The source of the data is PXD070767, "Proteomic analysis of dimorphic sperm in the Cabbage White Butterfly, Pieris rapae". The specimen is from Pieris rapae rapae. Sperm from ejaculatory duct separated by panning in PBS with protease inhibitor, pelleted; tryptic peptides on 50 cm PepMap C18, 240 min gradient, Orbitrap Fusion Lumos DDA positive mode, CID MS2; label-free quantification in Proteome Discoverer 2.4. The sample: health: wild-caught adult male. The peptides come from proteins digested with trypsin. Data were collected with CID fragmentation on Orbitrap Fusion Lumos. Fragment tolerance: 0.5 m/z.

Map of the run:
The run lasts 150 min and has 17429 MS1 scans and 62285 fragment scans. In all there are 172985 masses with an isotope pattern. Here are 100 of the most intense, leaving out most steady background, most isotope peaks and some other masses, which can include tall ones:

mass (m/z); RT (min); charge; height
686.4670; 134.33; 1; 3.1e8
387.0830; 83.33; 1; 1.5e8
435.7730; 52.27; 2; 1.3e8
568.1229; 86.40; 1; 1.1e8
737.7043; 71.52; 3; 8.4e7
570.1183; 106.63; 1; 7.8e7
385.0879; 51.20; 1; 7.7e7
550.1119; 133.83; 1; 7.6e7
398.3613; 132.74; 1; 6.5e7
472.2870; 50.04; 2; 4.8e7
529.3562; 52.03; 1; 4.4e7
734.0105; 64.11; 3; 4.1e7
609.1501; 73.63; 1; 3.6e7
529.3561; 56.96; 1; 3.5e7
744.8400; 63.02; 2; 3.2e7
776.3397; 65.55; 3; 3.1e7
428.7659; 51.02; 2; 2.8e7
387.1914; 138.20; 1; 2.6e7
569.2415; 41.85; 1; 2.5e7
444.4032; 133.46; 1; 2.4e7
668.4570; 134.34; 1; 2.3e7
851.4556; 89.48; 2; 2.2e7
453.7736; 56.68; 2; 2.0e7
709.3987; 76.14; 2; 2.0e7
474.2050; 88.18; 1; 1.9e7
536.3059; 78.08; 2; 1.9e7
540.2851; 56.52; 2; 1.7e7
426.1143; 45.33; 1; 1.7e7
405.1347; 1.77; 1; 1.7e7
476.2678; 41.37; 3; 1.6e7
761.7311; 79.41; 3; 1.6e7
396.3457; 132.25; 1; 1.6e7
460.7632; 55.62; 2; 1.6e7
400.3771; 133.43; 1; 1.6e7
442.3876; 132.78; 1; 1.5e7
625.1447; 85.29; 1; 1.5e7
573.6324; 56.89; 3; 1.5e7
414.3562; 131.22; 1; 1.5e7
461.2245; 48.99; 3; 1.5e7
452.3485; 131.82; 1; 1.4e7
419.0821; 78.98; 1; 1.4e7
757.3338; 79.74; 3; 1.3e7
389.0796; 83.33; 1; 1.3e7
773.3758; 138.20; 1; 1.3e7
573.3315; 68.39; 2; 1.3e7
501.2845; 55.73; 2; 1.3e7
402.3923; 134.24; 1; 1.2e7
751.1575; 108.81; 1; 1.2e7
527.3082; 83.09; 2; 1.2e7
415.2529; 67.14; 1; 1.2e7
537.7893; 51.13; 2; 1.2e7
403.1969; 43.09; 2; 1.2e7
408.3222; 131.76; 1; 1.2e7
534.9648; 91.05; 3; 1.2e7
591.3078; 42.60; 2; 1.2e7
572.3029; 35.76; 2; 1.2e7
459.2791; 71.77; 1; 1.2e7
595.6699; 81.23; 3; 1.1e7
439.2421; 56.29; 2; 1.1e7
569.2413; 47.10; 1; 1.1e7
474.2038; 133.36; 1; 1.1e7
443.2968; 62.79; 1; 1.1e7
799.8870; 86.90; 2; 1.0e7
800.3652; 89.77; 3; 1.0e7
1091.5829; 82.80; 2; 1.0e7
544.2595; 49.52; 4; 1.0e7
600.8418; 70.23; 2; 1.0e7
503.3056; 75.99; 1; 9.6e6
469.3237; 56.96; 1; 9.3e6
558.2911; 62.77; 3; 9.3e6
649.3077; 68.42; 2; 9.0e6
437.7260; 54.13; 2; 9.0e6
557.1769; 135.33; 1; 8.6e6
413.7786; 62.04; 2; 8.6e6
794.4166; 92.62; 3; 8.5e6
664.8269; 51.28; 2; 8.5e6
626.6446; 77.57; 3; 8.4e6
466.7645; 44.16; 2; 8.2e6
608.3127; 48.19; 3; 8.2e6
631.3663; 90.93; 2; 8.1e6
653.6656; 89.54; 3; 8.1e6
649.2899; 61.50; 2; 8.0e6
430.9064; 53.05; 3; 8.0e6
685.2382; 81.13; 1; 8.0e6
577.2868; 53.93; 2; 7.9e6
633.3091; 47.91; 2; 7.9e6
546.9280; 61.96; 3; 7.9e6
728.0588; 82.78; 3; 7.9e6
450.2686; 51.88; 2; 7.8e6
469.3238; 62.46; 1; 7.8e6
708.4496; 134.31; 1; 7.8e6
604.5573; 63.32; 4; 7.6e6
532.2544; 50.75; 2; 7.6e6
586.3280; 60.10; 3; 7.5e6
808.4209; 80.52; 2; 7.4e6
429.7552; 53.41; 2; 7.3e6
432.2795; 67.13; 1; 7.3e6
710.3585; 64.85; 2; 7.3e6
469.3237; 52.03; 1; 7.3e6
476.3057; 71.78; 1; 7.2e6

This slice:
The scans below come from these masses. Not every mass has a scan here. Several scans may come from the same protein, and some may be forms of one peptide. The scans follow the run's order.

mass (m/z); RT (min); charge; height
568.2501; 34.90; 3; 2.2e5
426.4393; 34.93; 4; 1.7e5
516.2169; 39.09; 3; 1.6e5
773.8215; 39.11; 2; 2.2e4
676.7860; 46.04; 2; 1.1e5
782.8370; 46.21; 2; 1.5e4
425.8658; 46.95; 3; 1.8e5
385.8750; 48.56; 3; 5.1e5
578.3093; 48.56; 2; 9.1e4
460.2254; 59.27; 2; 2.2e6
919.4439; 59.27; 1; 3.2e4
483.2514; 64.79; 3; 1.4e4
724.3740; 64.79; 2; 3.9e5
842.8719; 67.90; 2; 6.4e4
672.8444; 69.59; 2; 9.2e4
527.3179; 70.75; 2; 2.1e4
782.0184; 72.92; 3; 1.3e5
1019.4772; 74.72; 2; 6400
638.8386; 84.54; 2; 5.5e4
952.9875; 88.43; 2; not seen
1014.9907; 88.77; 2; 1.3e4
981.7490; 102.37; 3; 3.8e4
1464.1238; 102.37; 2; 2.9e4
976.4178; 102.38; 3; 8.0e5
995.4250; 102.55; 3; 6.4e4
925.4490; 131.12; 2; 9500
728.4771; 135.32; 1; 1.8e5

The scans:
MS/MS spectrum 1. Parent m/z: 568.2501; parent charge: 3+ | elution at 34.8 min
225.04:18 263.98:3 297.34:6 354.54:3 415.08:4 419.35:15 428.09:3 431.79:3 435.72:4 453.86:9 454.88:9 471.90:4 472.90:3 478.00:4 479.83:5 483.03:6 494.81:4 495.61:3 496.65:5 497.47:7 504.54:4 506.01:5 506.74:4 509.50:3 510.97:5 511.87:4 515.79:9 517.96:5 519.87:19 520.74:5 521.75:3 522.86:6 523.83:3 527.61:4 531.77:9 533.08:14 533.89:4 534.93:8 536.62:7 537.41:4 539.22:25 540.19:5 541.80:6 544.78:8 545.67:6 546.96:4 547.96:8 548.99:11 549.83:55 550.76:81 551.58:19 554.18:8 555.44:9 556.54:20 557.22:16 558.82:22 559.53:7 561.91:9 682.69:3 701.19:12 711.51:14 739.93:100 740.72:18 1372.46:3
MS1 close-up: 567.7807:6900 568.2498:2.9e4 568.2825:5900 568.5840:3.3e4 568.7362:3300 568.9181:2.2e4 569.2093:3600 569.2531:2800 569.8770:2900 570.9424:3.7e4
Top candidate: SHGGPVESDEDFDRR
Certainty: 0.99
From: Cytochrome c oxidase subunit 5A, mitochondrial (PIBRA_LOCUS1527, A0A9P0T280, Pieris brassicae)
Peak labels:
ion	m/z
b2	225.04
y4²⁺	297.34
y6²⁺	419.35
y14³⁺	539.22
y12²⁺	711.51
y13²⁺	739.93
b13	1372.46

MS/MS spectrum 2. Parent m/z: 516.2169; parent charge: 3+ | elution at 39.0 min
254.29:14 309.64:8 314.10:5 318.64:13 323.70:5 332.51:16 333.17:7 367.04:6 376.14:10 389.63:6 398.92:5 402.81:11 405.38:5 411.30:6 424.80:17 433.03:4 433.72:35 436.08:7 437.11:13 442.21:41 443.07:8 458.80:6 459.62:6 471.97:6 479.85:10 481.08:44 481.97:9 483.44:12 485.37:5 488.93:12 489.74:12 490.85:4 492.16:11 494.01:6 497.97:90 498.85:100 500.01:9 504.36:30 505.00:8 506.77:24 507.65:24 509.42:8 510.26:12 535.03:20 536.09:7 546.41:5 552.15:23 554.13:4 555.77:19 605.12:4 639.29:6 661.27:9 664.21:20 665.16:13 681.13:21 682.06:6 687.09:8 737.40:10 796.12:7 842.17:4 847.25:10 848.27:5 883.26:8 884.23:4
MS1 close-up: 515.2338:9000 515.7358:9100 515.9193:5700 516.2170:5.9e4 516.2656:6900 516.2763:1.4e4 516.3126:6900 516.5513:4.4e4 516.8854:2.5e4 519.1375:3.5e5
Top candidate: SHGGPVESDEDFDR
Certainty: 0.99
From: Cytochrome c oxidase subunit 5A, mitochondrial (PIBRA_LOCUS1527, A0A9P0T280, Pieris brassicae)
Peak labels:
ion	m/z
b7²⁺	332.51
b8²⁺	376.14
b9-H2O²⁺	424.80
b9²⁺	433.72
b5	436.08
y3	437.11
y7²⁺	442.21
b10²⁺	497.97
y8²⁺	506.77
parent-H2O³⁺	510.26
y4	552.15
b11²⁺	555.77
b7	664.21
y5	681.13
y5 isotope	682.06
y7	883.26
y7 isotope	884.23

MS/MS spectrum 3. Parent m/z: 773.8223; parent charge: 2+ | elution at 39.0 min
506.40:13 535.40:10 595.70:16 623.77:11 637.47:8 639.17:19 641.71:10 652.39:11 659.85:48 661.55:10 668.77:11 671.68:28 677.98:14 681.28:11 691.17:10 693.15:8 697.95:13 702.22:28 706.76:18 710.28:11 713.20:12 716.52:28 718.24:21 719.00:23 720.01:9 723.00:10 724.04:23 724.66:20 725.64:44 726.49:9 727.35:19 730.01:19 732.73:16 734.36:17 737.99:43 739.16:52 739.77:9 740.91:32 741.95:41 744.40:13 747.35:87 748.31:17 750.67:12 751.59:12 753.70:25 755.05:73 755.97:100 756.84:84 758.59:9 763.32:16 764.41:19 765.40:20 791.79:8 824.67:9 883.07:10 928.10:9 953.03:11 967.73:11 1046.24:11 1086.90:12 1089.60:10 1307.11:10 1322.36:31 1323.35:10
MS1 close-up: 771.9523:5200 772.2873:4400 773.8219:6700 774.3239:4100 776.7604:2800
Top candidate: SHGGPVESDEDFDR
Certainty: 0.90
From: Cytochrome c oxidase subunit 5A, mitochondrial (PIBRA_LOCUS1527, A0A9P0T280, Pieris brassicae)
Peak labels:
ion	m/z
b6	535.40
y5	681.28
y12	1322.36
y12 isotope	1323.35

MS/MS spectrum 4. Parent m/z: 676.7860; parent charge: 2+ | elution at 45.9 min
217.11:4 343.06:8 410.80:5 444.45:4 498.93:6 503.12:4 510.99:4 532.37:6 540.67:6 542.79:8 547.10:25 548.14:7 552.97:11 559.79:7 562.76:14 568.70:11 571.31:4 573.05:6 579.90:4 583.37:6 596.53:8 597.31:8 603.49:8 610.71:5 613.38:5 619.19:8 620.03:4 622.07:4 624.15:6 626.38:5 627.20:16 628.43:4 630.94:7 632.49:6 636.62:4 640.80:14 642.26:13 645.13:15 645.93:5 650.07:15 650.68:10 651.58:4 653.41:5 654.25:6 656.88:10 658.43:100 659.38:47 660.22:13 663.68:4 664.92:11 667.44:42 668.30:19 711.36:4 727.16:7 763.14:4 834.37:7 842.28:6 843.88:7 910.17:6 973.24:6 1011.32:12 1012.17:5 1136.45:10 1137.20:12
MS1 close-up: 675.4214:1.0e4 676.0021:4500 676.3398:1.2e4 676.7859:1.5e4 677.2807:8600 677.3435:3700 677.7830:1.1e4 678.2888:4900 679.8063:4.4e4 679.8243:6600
Top candidate: SEYMDTYSASAK
Certainty: 0.90
From: Uncharacterized protein (PIBRA_LOCUS11064, A0A9P0TWV4, Pieris brassicae)
Peak labels:
ion	m/z
b2	217.11
b4	510.99
y10²⁺	568.70
parent-H2O²⁺	667.44
b6	727.16
y8	842.28
y10	1136.45

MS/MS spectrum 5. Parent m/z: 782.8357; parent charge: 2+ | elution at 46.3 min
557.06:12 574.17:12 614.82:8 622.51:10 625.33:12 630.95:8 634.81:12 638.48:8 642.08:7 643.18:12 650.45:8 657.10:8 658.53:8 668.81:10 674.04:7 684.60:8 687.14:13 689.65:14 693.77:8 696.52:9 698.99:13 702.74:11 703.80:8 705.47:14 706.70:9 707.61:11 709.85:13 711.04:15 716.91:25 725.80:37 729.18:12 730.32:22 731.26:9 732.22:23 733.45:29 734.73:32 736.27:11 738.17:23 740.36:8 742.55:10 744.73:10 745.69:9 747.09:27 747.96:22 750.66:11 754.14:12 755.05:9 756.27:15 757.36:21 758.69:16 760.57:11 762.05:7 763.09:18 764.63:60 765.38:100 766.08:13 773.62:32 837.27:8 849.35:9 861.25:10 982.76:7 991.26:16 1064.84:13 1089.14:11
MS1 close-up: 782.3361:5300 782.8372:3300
Top candidate: GSESNVEEGNEWAR with an M+1 precursor
Certainty: 0.50
Next best: another sequence or form [0.50]
From: Clathrin light chain (PIBRA_LOCUS11982, A0A9P0TTY8, Pieris brassicae), if the peptide is right
Peak labels:
ion	m/z
b6	574.17
y6	732.22
parent-H2O²⁺	773.62
y7	861.25

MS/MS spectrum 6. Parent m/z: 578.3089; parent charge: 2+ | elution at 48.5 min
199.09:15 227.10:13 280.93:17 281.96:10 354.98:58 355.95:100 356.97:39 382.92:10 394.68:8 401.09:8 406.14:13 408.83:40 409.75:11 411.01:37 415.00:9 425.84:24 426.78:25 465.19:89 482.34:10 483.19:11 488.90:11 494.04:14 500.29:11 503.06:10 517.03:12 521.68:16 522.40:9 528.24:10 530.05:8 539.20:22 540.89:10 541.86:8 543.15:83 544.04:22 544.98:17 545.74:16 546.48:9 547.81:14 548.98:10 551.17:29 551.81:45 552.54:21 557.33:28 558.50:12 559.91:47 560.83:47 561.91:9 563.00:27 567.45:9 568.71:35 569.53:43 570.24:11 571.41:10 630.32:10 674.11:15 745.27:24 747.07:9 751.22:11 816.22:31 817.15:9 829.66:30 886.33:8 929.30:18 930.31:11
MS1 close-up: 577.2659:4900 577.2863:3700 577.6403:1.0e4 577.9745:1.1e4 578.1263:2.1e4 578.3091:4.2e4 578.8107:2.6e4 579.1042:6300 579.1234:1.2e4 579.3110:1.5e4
Top candidate: IIIAAMHAC(cam)R
Certainty: 0.99
From: Cytochrome c oxidase subunit 5A, mitochondrial (PIBRA_LOCUS1527, A0A9P0T280, Pieris brassicae)
Peak labels:
ion	m/z
a2	199.09
b2	227.10
y3	406.14
y7²⁺	408.83
y8²⁺	465.19
y9²⁺	521.68
y4	543.15
y4 isotope	544.04
parent-H2O²⁺	569.53
y5	674.11
y6	745.27
y7	816.22
y7 isotope	817.15
y8	929.30
y8 isotope	930.31

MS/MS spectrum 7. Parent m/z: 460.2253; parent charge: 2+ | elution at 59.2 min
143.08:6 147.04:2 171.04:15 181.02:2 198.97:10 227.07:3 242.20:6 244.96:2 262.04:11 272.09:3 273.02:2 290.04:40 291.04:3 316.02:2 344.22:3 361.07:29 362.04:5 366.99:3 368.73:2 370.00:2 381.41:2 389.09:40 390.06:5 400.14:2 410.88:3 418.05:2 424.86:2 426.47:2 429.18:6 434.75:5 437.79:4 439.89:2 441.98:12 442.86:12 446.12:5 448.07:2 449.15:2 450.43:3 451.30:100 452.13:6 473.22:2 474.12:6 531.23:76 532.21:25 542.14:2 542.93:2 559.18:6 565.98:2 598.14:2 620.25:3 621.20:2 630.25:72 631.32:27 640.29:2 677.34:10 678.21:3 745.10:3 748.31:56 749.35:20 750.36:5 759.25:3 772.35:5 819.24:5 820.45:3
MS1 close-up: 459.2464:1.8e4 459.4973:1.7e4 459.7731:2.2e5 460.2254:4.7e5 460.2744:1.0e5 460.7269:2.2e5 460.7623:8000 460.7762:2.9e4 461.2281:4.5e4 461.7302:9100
Top candidate: C(cam)EVGLWR
Certainty: 0.99
From: BPTI/Kunitz inhibitor domain-containing protein (PIBRA_LOCUS3192, A0A9P0T557, Pieris brassicae)
Peak labels:
ion	m/z
a2	262.04
b2-H2O	272.09
b2	290.04
a3 or y2	361.07
b3	389.09
b3 isotope	390.06
b4	446.12
parent-H2O²⁺	451.30
y3	474.12
y4	531.23
y4 isotope	532.21
b5	559.18
y5	630.25
y5 isotope	631.32
y6	759.25

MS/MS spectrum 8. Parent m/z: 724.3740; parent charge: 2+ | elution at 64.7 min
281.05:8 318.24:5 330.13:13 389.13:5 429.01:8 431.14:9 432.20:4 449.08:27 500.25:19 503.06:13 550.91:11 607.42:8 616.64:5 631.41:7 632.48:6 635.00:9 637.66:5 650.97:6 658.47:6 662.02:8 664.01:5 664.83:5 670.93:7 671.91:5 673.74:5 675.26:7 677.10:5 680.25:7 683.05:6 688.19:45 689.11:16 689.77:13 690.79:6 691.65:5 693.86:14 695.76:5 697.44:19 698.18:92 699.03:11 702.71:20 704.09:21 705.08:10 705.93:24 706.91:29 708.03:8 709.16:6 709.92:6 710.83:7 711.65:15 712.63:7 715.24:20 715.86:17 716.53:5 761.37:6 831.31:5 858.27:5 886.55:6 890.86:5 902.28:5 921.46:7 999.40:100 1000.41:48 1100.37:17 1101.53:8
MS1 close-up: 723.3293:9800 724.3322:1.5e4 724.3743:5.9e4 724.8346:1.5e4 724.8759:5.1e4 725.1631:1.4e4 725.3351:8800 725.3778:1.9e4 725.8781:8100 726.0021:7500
Top candidate: FSLTPAAEEINQK
Certainty: 0.99
From: Cytosol aminopeptidase (PMACD_LOCUS7198, A0A821S5J1, Pieris macdunnoughi)
Peak labels:
ion	m/z
b3-H2O	330.13
y3	389.13
b4-H2O	431.14
b4	449.08
y9²⁺	500.25
y10²⁺	550.91
b7	688.19
b7 isotope	689.11
parent-H2O²⁺	715.24
y7	831.31
y8	902.28
y9	999.40
y9 isotope	1000.41
y10	1100.37
y10 isotope	1101.53

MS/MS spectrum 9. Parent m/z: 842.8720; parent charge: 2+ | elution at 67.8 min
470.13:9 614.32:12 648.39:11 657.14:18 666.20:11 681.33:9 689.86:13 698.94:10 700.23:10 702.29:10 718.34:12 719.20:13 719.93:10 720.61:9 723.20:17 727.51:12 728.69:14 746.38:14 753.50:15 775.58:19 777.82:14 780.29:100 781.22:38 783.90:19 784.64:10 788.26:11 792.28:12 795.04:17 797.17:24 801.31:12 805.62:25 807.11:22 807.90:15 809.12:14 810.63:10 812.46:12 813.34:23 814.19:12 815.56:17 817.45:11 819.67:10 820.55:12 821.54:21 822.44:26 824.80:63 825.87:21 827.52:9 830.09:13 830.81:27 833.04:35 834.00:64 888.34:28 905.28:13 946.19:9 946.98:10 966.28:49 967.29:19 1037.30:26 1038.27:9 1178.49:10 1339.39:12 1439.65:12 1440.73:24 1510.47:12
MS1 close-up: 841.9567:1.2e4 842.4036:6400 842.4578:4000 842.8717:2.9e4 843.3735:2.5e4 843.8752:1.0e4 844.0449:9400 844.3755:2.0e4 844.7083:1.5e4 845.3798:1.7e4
Top candidate: LDTGNFAWGSEC(cam)ATR
Certainty: 0.99
From: 40S ribosomal protein S8 (PIBRA_LOCUS1949, A0A9P0T464, Pieris brassicae)
Peak labels:
ion	m/z
b6	648.39
b7-NH3	702.29
b7	719.20
y6	723.20
y13²⁺	728.69
y7	780.29
y7 isotope	781.22
parent-H2O²⁺	834.00
b8-NH3	888.34
b8	905.28
y8	966.28
y8 isotope	967.29
y9	1037.30
y9 isotope	1038.27
b11	1178.49
b14	1510.47

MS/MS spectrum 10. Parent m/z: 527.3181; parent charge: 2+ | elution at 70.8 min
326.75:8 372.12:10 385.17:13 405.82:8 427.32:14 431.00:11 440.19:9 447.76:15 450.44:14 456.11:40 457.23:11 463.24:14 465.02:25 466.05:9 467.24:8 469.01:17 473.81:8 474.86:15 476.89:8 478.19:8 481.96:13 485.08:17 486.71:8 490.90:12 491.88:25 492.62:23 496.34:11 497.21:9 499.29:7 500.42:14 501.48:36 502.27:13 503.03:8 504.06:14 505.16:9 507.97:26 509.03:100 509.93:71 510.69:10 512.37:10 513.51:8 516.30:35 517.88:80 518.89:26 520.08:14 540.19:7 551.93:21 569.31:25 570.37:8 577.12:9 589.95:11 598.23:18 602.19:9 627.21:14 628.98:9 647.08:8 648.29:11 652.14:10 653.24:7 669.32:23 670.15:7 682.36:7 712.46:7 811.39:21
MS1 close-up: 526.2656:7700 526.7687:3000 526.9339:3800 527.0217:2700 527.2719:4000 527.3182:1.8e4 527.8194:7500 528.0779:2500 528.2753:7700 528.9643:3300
Top candidate: IEEILAPLR
Certainty: 0.99
From: Glycine--tRNA ligase (PMACD_LOCUS5829, A0A821R4U8, Pieris macdunnoughi)
Peak labels:
ion	m/z
b3	372.12
y3	385.17
y4	456.11
y4 isotope	457.23
b4	485.08
parent-H2O²⁺	517.88
y5	569.31
y5 isotope	570.37
b5	598.23
b6	669.32
b6 isotope	670.15
y6	682.36
y7	811.39

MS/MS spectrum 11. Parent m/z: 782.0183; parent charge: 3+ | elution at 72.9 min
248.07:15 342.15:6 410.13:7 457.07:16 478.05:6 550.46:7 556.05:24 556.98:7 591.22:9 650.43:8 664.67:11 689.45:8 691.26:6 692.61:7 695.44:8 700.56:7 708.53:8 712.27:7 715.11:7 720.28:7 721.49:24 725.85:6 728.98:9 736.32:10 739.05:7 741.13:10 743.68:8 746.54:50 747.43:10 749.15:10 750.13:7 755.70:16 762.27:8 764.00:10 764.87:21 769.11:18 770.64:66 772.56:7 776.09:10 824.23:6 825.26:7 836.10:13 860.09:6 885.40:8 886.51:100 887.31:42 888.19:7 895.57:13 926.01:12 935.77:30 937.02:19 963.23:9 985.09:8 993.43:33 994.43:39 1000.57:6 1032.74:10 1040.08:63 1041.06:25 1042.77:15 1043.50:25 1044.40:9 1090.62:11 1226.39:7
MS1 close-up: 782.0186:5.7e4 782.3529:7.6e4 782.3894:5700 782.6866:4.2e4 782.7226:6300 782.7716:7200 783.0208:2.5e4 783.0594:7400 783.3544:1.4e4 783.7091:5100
Top candidate: QMVDVTNDILDHPC(cam)DDLDTK
Certainty: 0.99
From: Uncharacterized protein (PIBRA_LOCUS11064, A0A9P0TWV4, Pieris brassicae)
Peak labels:
ion	m/z
y2	248.07
b3-NH3	342.15
y5	591.22
y11²⁺	664.67
b12²⁺	691.26
y12²⁺	721.49
parent-H2O³⁺	776.09
y14²⁺	836.10
b8-H2O	885.40
y15²⁺	886.51
b16-H2O²⁺	926.01
y16²⁺	935.77
y8	963.23
y17²⁺	993.43
b18-H2O²⁺	1040.08
b19-H2O²⁺	1090.62

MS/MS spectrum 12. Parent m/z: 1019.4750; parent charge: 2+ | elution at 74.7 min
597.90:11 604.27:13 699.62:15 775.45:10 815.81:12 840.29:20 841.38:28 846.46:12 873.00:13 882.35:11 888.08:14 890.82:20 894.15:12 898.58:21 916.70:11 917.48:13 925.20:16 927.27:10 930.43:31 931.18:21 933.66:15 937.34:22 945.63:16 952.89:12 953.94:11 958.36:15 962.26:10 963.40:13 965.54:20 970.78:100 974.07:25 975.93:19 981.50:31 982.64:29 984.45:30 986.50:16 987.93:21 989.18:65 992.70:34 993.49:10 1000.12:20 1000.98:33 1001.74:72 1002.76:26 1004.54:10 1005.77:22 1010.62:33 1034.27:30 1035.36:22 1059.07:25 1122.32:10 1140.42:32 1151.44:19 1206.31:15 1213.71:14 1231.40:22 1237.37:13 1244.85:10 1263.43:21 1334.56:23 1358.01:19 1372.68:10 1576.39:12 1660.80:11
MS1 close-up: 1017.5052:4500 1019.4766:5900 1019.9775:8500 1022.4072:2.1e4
Top candidate: QLEVYAAGGDPDSVAGEFGR
Certainty: 0.90
From: Eukaryotic translation initiation factor 3 subunit L (PIBRA_LOCUS5604, A0A9P0TCE2, Pieris brassicae)
Peak labels:
ion	m/z
b7	775.45
y9	937.34
b10-H2O	986.50
b10	1004.54
parent-H2O²⁺	1010.62
y10	1034.27
y10 isotope	1035.36
y12	1206.31
y13	1263.43
y14	1334.56

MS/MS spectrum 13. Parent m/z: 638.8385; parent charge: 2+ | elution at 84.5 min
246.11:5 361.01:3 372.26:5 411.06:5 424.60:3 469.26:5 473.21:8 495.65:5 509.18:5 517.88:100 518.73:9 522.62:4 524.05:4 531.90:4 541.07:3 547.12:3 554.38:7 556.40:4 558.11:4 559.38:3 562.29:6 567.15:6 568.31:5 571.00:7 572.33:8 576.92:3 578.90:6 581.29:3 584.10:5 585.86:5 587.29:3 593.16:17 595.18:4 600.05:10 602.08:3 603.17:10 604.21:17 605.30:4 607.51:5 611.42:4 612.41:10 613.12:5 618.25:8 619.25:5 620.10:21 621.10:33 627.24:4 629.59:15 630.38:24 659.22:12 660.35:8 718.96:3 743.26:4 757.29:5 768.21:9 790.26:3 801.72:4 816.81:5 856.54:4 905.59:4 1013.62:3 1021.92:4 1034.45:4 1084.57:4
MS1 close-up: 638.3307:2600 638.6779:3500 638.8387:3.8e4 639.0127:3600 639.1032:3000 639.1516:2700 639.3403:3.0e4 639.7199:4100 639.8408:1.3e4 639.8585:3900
Top candidate: ELPFMSVNLAR
Certainty: 0.99
From: Uncharacterized protein (PIBRA_LOCUS9957, A0A9P0XG88, Pieris brassicae)
Peak labels:
ion	m/z
y2	246.11
y4	473.21
y9²⁺	517.88
y5	572.33
b5-H2O	600.05
b5	618.25
parent-H2O²⁺	629.59
y6	659.22
y7	790.26
y9	1034.45
b10-H2O	1084.57

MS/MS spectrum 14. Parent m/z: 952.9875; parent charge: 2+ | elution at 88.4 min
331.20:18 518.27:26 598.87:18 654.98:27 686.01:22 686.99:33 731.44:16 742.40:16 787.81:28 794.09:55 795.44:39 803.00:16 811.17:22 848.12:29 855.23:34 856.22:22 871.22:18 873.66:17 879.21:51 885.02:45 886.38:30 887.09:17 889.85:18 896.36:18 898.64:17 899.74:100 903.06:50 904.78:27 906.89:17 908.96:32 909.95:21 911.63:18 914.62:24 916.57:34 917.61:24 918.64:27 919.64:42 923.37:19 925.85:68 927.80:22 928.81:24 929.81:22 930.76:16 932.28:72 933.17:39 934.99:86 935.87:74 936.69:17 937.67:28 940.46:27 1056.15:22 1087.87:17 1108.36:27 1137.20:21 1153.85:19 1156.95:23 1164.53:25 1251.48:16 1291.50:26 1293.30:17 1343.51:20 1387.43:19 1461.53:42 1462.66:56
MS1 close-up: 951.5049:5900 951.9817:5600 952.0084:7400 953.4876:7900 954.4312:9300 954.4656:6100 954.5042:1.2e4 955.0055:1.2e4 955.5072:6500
Top candidate: C(cam)AVLPLSGNAEFQPFVR
Certainty: 0.90
From: Glycine--tRNA ligase (PMACD_LOCUS5829, A0A821R4U8, Pieris macdunnoughi)
Peak labels:
ion	m/z
b3	331.20
y4	518.27
y13²⁺	731.44
y10	1164.53
y11	1251.48
y13	1461.53

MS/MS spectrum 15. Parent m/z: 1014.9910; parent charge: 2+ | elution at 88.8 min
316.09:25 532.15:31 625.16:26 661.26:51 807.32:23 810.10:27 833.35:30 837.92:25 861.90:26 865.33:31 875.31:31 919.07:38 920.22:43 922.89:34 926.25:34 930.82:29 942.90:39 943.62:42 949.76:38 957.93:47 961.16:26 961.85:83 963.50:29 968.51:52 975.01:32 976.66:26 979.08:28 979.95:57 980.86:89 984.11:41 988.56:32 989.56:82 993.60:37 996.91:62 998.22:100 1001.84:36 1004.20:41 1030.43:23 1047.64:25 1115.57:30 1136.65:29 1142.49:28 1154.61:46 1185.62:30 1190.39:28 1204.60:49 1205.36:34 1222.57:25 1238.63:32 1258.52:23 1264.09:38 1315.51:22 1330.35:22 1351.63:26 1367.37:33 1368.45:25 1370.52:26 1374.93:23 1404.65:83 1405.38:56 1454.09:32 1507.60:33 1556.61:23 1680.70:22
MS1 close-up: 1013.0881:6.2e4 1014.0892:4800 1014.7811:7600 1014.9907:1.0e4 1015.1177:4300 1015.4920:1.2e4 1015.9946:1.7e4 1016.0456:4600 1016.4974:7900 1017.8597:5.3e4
Top candidate: ANYYIAETDLTIEELDR
Certainty: 0.99
From: Uncharacterized protein (PMACD_LOCUS8408, A0A821T1P5, Pieris macdunnoughi)
Peak labels:
ion	m/z
y4	532.15
b5	625.16
y5	661.26
b7-H2O	807.32
y7	875.31
y15²⁺	922.89
b8	926.25
y16²⁺	979.95
y8	988.56
b10-H2O	1136.65
b10	1154.61
y10	1204.60
y11-H2O	1315.51
b12-NH3	1351.63
y12	1404.65
y14	1680.70

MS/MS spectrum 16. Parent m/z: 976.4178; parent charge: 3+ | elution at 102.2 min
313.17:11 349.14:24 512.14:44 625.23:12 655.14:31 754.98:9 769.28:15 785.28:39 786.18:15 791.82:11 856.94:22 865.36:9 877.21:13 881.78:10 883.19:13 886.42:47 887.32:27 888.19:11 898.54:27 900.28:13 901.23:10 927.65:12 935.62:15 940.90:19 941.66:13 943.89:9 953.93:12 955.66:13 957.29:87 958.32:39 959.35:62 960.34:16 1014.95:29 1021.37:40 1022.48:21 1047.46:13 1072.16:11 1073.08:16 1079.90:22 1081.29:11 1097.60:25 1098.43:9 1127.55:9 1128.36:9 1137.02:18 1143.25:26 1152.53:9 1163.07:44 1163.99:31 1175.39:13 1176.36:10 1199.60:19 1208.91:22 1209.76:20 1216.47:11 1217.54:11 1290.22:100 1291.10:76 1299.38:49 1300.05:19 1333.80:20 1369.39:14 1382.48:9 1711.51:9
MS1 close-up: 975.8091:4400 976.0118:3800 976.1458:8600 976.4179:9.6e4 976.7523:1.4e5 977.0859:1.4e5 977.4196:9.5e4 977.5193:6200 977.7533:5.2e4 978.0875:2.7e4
Top candidate: GC(cam)LPNLNMFQDEYEC(cam)VATC(cam)IYSSR
Certainty: 0.99
From: BPTI/Kunitz inhibitor domain-containing protein (PIBRA_LOCUS3192, A0A9P0T557, Pieris brassicae)
Peak labels:
ion	m/z
y5²⁺ or b3-H2O	313.17
y3	349.14
y4	512.14
y5	625.23
b6	655.14
y12²⁺	754.98
b7	769.28
y6	785.28
y6 isotope	786.18
b13²⁺	791.82
y14²⁺	877.21
y7	886.42
y7 isotope	887.32
b8	900.28
b8 isotope	901.23
y15²⁺	940.90
y8	957.29
y8 isotope	958.32
b17²⁺	1021.37
b9	1047.46
b18²⁺	1072.16
y17²⁺	1079.90
y18²⁺	1137.02
b10	1175.39
b10 isotope	1176.36
b20²⁺	1208.91
y10	1216.47
b21²⁺	1290.22
y21²⁺	1299.38
b22²⁺	1333.80
b14	1711.51

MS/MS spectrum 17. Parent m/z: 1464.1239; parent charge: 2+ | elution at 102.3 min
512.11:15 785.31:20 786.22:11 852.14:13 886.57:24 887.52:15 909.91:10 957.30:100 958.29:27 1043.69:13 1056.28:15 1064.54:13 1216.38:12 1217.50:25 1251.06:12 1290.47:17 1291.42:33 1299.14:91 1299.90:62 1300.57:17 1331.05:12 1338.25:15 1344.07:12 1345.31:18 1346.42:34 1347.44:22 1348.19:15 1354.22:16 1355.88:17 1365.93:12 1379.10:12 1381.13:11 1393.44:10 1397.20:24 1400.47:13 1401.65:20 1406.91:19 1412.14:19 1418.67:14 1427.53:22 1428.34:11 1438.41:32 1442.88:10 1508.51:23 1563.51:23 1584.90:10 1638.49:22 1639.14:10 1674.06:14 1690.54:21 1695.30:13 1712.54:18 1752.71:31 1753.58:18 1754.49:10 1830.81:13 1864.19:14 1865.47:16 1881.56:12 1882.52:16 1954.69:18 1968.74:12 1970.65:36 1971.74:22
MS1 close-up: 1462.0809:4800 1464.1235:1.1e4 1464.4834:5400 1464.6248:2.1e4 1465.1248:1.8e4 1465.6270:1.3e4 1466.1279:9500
Same neutral mass as scan 16, at another charge and at about the same time. Recurring here: that scan's y4, y6, y7, y8, y10 and y21²⁺.
Top candidate: GC(cam)LPNLNMFQDEYEC(cam)VATC(cam)IYSSR
Certainty: 0.99
From: BPTI/Kunitz inhibitor domain-containing protein (PIBRA_LOCUS3192, A0A9P0T557, Pieris brassicae)
Peak labels:
ion	m/z
y4	512.11
y6	785.31
y6 isotope	786.22
y7	886.57
y7 isotope	887.52
y8	957.30
y8 isotope	958.29
y9	1056.28
y10	1216.38
b11	1290.47
y21²⁺	1299.14
y11	1345.31
y22-H2O²⁺	1346.42
b12-H2O	1401.65
y12	1508.51
y14	1752.71
y14 isotope	1753.58
b16	1970.65
b16 isotope	1971.74

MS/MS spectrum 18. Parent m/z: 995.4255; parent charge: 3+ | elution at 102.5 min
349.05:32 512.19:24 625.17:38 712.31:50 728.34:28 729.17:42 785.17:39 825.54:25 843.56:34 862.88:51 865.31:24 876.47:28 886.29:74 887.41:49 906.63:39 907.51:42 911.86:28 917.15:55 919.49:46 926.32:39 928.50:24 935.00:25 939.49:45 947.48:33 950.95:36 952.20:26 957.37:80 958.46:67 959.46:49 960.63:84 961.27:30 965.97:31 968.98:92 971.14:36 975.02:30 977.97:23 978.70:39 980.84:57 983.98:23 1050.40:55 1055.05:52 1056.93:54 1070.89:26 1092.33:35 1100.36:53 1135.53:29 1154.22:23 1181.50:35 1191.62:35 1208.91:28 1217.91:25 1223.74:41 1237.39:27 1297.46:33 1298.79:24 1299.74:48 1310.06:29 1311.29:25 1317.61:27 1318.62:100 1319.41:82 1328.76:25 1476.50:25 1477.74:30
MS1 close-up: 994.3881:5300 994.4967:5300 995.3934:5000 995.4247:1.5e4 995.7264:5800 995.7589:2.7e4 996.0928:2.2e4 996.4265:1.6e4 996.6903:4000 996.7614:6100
Top candidate: (cam)-GC(cam)LPNLNMFQDEYEC(cam)VATC(cam)IYSSR
Certainty: 0.40
Next best: another sequence or form [0.60]
From: BPTI/Kunitz inhibitor domain-containing protein (PIBRA_LOCUS3192, A0A9P0T557, Pieris brassicae), if the peptide is right
Peak labels:
ion	m/z
y3	349.05
y4	512.19
y5	625.17
b6	712.31
y6	785.17
y7	886.29
y7 isotope	887.41
y8 or b8	957.37
b17²⁺	1050.40
y17-H2O²⁺	1070.89
b18²⁺	1100.36
b20²⁺	1237.39
y21²⁺	1298.79
b21²⁺	1318.62
b12	1476.50

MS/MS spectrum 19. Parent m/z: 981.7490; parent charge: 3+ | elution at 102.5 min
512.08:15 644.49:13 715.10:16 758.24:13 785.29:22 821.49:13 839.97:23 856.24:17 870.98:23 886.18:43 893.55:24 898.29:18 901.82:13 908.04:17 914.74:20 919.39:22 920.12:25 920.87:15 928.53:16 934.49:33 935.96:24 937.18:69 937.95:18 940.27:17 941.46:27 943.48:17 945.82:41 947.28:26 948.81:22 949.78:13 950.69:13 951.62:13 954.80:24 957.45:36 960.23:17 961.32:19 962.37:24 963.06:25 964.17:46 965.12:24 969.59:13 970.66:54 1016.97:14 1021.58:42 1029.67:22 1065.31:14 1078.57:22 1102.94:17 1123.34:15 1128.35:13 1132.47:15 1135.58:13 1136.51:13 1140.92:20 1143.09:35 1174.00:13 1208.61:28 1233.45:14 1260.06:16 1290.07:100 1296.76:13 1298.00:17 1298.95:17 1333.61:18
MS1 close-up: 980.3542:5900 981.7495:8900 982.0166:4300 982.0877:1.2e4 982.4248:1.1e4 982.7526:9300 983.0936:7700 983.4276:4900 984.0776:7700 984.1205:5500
Compared with scan 17, this peptide measures about 15.99 Da heavier. Shared peaks include scan 17's y4, y6, y7 and y8.
Top candidate: GC(cam)LPNLNM(ox)FQDEYEC(cam)VATC(cam)IYSSR
Certainty: 0.60
Next best: another sequence or form [0.40]
From: BPTI/Kunitz inhibitor domain-containing protein (PIBRA_LOCUS3192, A0A9P0T557, Pieris brassicae), if the peptide is right
Peak labels:
ion	m/z
y4	512.08
y6	785.29
y7	886.18
y8	957.45
b17²⁺	1029.67
b21²⁺ or y21-H2O²⁺	1298.00

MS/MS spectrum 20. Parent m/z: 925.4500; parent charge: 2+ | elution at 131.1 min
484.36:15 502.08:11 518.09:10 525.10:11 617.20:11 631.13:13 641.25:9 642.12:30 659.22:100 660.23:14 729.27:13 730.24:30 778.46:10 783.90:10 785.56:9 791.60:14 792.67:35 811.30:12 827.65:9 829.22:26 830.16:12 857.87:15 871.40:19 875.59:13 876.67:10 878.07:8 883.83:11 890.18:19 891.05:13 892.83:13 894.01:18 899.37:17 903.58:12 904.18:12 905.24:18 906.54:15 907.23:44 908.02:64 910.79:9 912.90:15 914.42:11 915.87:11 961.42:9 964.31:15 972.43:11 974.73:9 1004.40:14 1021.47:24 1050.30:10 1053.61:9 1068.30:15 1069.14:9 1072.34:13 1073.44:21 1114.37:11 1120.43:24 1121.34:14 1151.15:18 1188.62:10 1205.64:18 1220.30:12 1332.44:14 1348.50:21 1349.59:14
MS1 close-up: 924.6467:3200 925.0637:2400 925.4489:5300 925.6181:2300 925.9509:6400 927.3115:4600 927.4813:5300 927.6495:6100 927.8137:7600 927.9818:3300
Top candidate: (ac)-MNTIDIVNEFLDDLR
Certainty: 0.99
From: Carboxylesterase type B domain-containing protein (PIBRA_LOCUS12092, A0A9P0XF53, Pieris brassicae)
Peak labels:
ion	m/z
b4	502.08
y4	518.09
b5	617.20
y5	631.13
b6	730.24
y6	778.46
b7-H2O	811.30
b7	829.22
b7 isotope	830.16
y7	907.23
y8	1021.47
b9	1072.34
y9	1120.43
y9 isotope	1121.34
b11	1332.44
y11	1348.50
y11 isotope	1349.59

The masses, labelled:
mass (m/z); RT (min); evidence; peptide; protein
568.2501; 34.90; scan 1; SHGGPVESDEDFDRR; Cytochrome c oxidase subunit 5A, mitochondrial (A0A9P0T280)
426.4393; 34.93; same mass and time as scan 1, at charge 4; SHGGPVESDEDFDRR; Cytochrome c oxidase subunit 5A, mitochondrial (A0A9P0T280)
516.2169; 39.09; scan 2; SHGGPVESDEDFDR; Cytochrome c oxidase subunit 5A, mitochondrial (A0A9P0T280)
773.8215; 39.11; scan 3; SHGGPVESDEDFDR; Cytochrome c oxidase subunit 5A, mitochondrial (A0A9P0T280)
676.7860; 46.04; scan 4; SEYMDTYSASAK; Uncharacterized protein (A0A9P0TWV4)
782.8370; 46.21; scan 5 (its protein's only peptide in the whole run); GSESNVEEGNEWAR with an M+1 precursor (only a guess); Clathrin light chain (A0A9P0TTY8), if the peptide is right (rests on one peptide)
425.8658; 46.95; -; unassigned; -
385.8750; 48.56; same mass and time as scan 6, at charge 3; IIIAAMHAC(cam)R; Cytochrome c oxidase subunit 5A, mitochondrial (A0A9P0T280)
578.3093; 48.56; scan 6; IIIAAMHAC(cam)R; Cytochrome c oxidase subunit 5A, mitochondrial (A0A9P0T280)
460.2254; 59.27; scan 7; C(cam)EVGLWR; BPTI/Kunitz inhibitor domain-containing protein (A0A9P0T557)
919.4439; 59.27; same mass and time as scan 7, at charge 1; C(cam)EVGLWR; BPTI/Kunitz inhibitor domain-containing protein (A0A9P0T557)
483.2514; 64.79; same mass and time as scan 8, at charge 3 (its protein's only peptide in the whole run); FSLTPAAEEINQK; Cytosol aminopeptidase (A0A821S5J1) (rests on one peptide)
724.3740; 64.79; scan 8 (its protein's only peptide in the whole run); FSLTPAAEEINQK; Cytosol aminopeptidase (A0A821S5J1) (rests on one peptide)
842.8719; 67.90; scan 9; LDTGNFAWGSEC(cam)ATR; 40S ribosomal protein S8 (A0A9P0T464)
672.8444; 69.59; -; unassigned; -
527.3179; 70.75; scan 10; IEEILAPLR; Glycine--tRNA ligase (A0A821R4U8)
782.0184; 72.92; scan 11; QMVDVTNDILDHPC(cam)DDLDTK; Uncharacterized protein (A0A9P0TWV4)
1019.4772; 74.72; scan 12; QLEVYAAGGDPDSVAGEFGR; Eukaryotic translation initiation factor 3 subunit L (A0A9P0TCE2)
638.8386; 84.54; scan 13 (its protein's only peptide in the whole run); ELPFMSVNLAR; Uncharacterized protein (A0A9P0XG88) (rests on one peptide)
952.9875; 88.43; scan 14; C(cam)AVLPLSGNAEFQPFVR; Glycine--tRNA ligase (A0A821R4U8)
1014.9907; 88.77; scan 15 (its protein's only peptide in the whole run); ANYYIAETDLTIEELDR; Uncharacterized protein (A0A821T1P5) (rests on one peptide)
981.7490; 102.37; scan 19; GC(cam)LPNLNM(ox)FQDEYEC(cam)VATC(cam)IYSSR (uncertain); BPTI/Kunitz inhibitor domain-containing protein (A0A9P0T557), if the peptide is right
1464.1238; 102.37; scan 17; GC(cam)LPNLNMFQDEYEC(cam)VATC(cam)IYSSR; BPTI/Kunitz inhibitor domain-containing protein (A0A9P0T557)
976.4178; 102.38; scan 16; GC(cam)LPNLNMFQDEYEC(cam)VATC(cam)IYSSR; BPTI/Kunitz inhibitor domain-containing protein (A0A9P0T557)
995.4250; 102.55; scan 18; (cam)-GC(cam)LPNLNMFQDEYEC(cam)VATC(cam)IYSSR (only a guess); BPTI/Kunitz inhibitor domain-containing protein (A0A9P0T557), if the peptide is right
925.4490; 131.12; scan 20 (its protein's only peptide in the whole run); (ac)-MNTIDIVNEFLDDLR; Carboxylesterase type B domain-containing protein (A0A9P0XF53) (rests on one peptide)
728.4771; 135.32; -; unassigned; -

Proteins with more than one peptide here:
- Scans 1, 2, 3 and 6: 3 peptides of Cytochrome c oxidase subunit 5A, mitochondrial (PIBRA_LOCUS1527, A0A9P0T280, Pieris brassicae). These scans cover residues 32-46 and 79-88 of its 152 residues.
- Scans 4 and 11: 2 peptides of Uncharacterized protein (PIBRA_LOCUS11064, A0A9P0TWV4, Pieris brassicae). These scans cover residues 78-97 and 185-196 of its 221 residues.
- Scans 7, 16 and 17: 2 peptides of BPTI/Kunitz inhibitor domain-containing protein (PIBRA_LOCUS3192, A0A9P0T557, Pieris brassicae). These scans cover residues 10-40 of its 111 residues. Scans 18 and 19 may belong here too.
- Scans 10 and 14: 2 peptides of Glycine--tRNA ligase (PMACD_LOCUS5829, A0A821R4U8, Pieris macdunnoughi). These scans cover residues 60-68 and 614-630 of its 734 residues.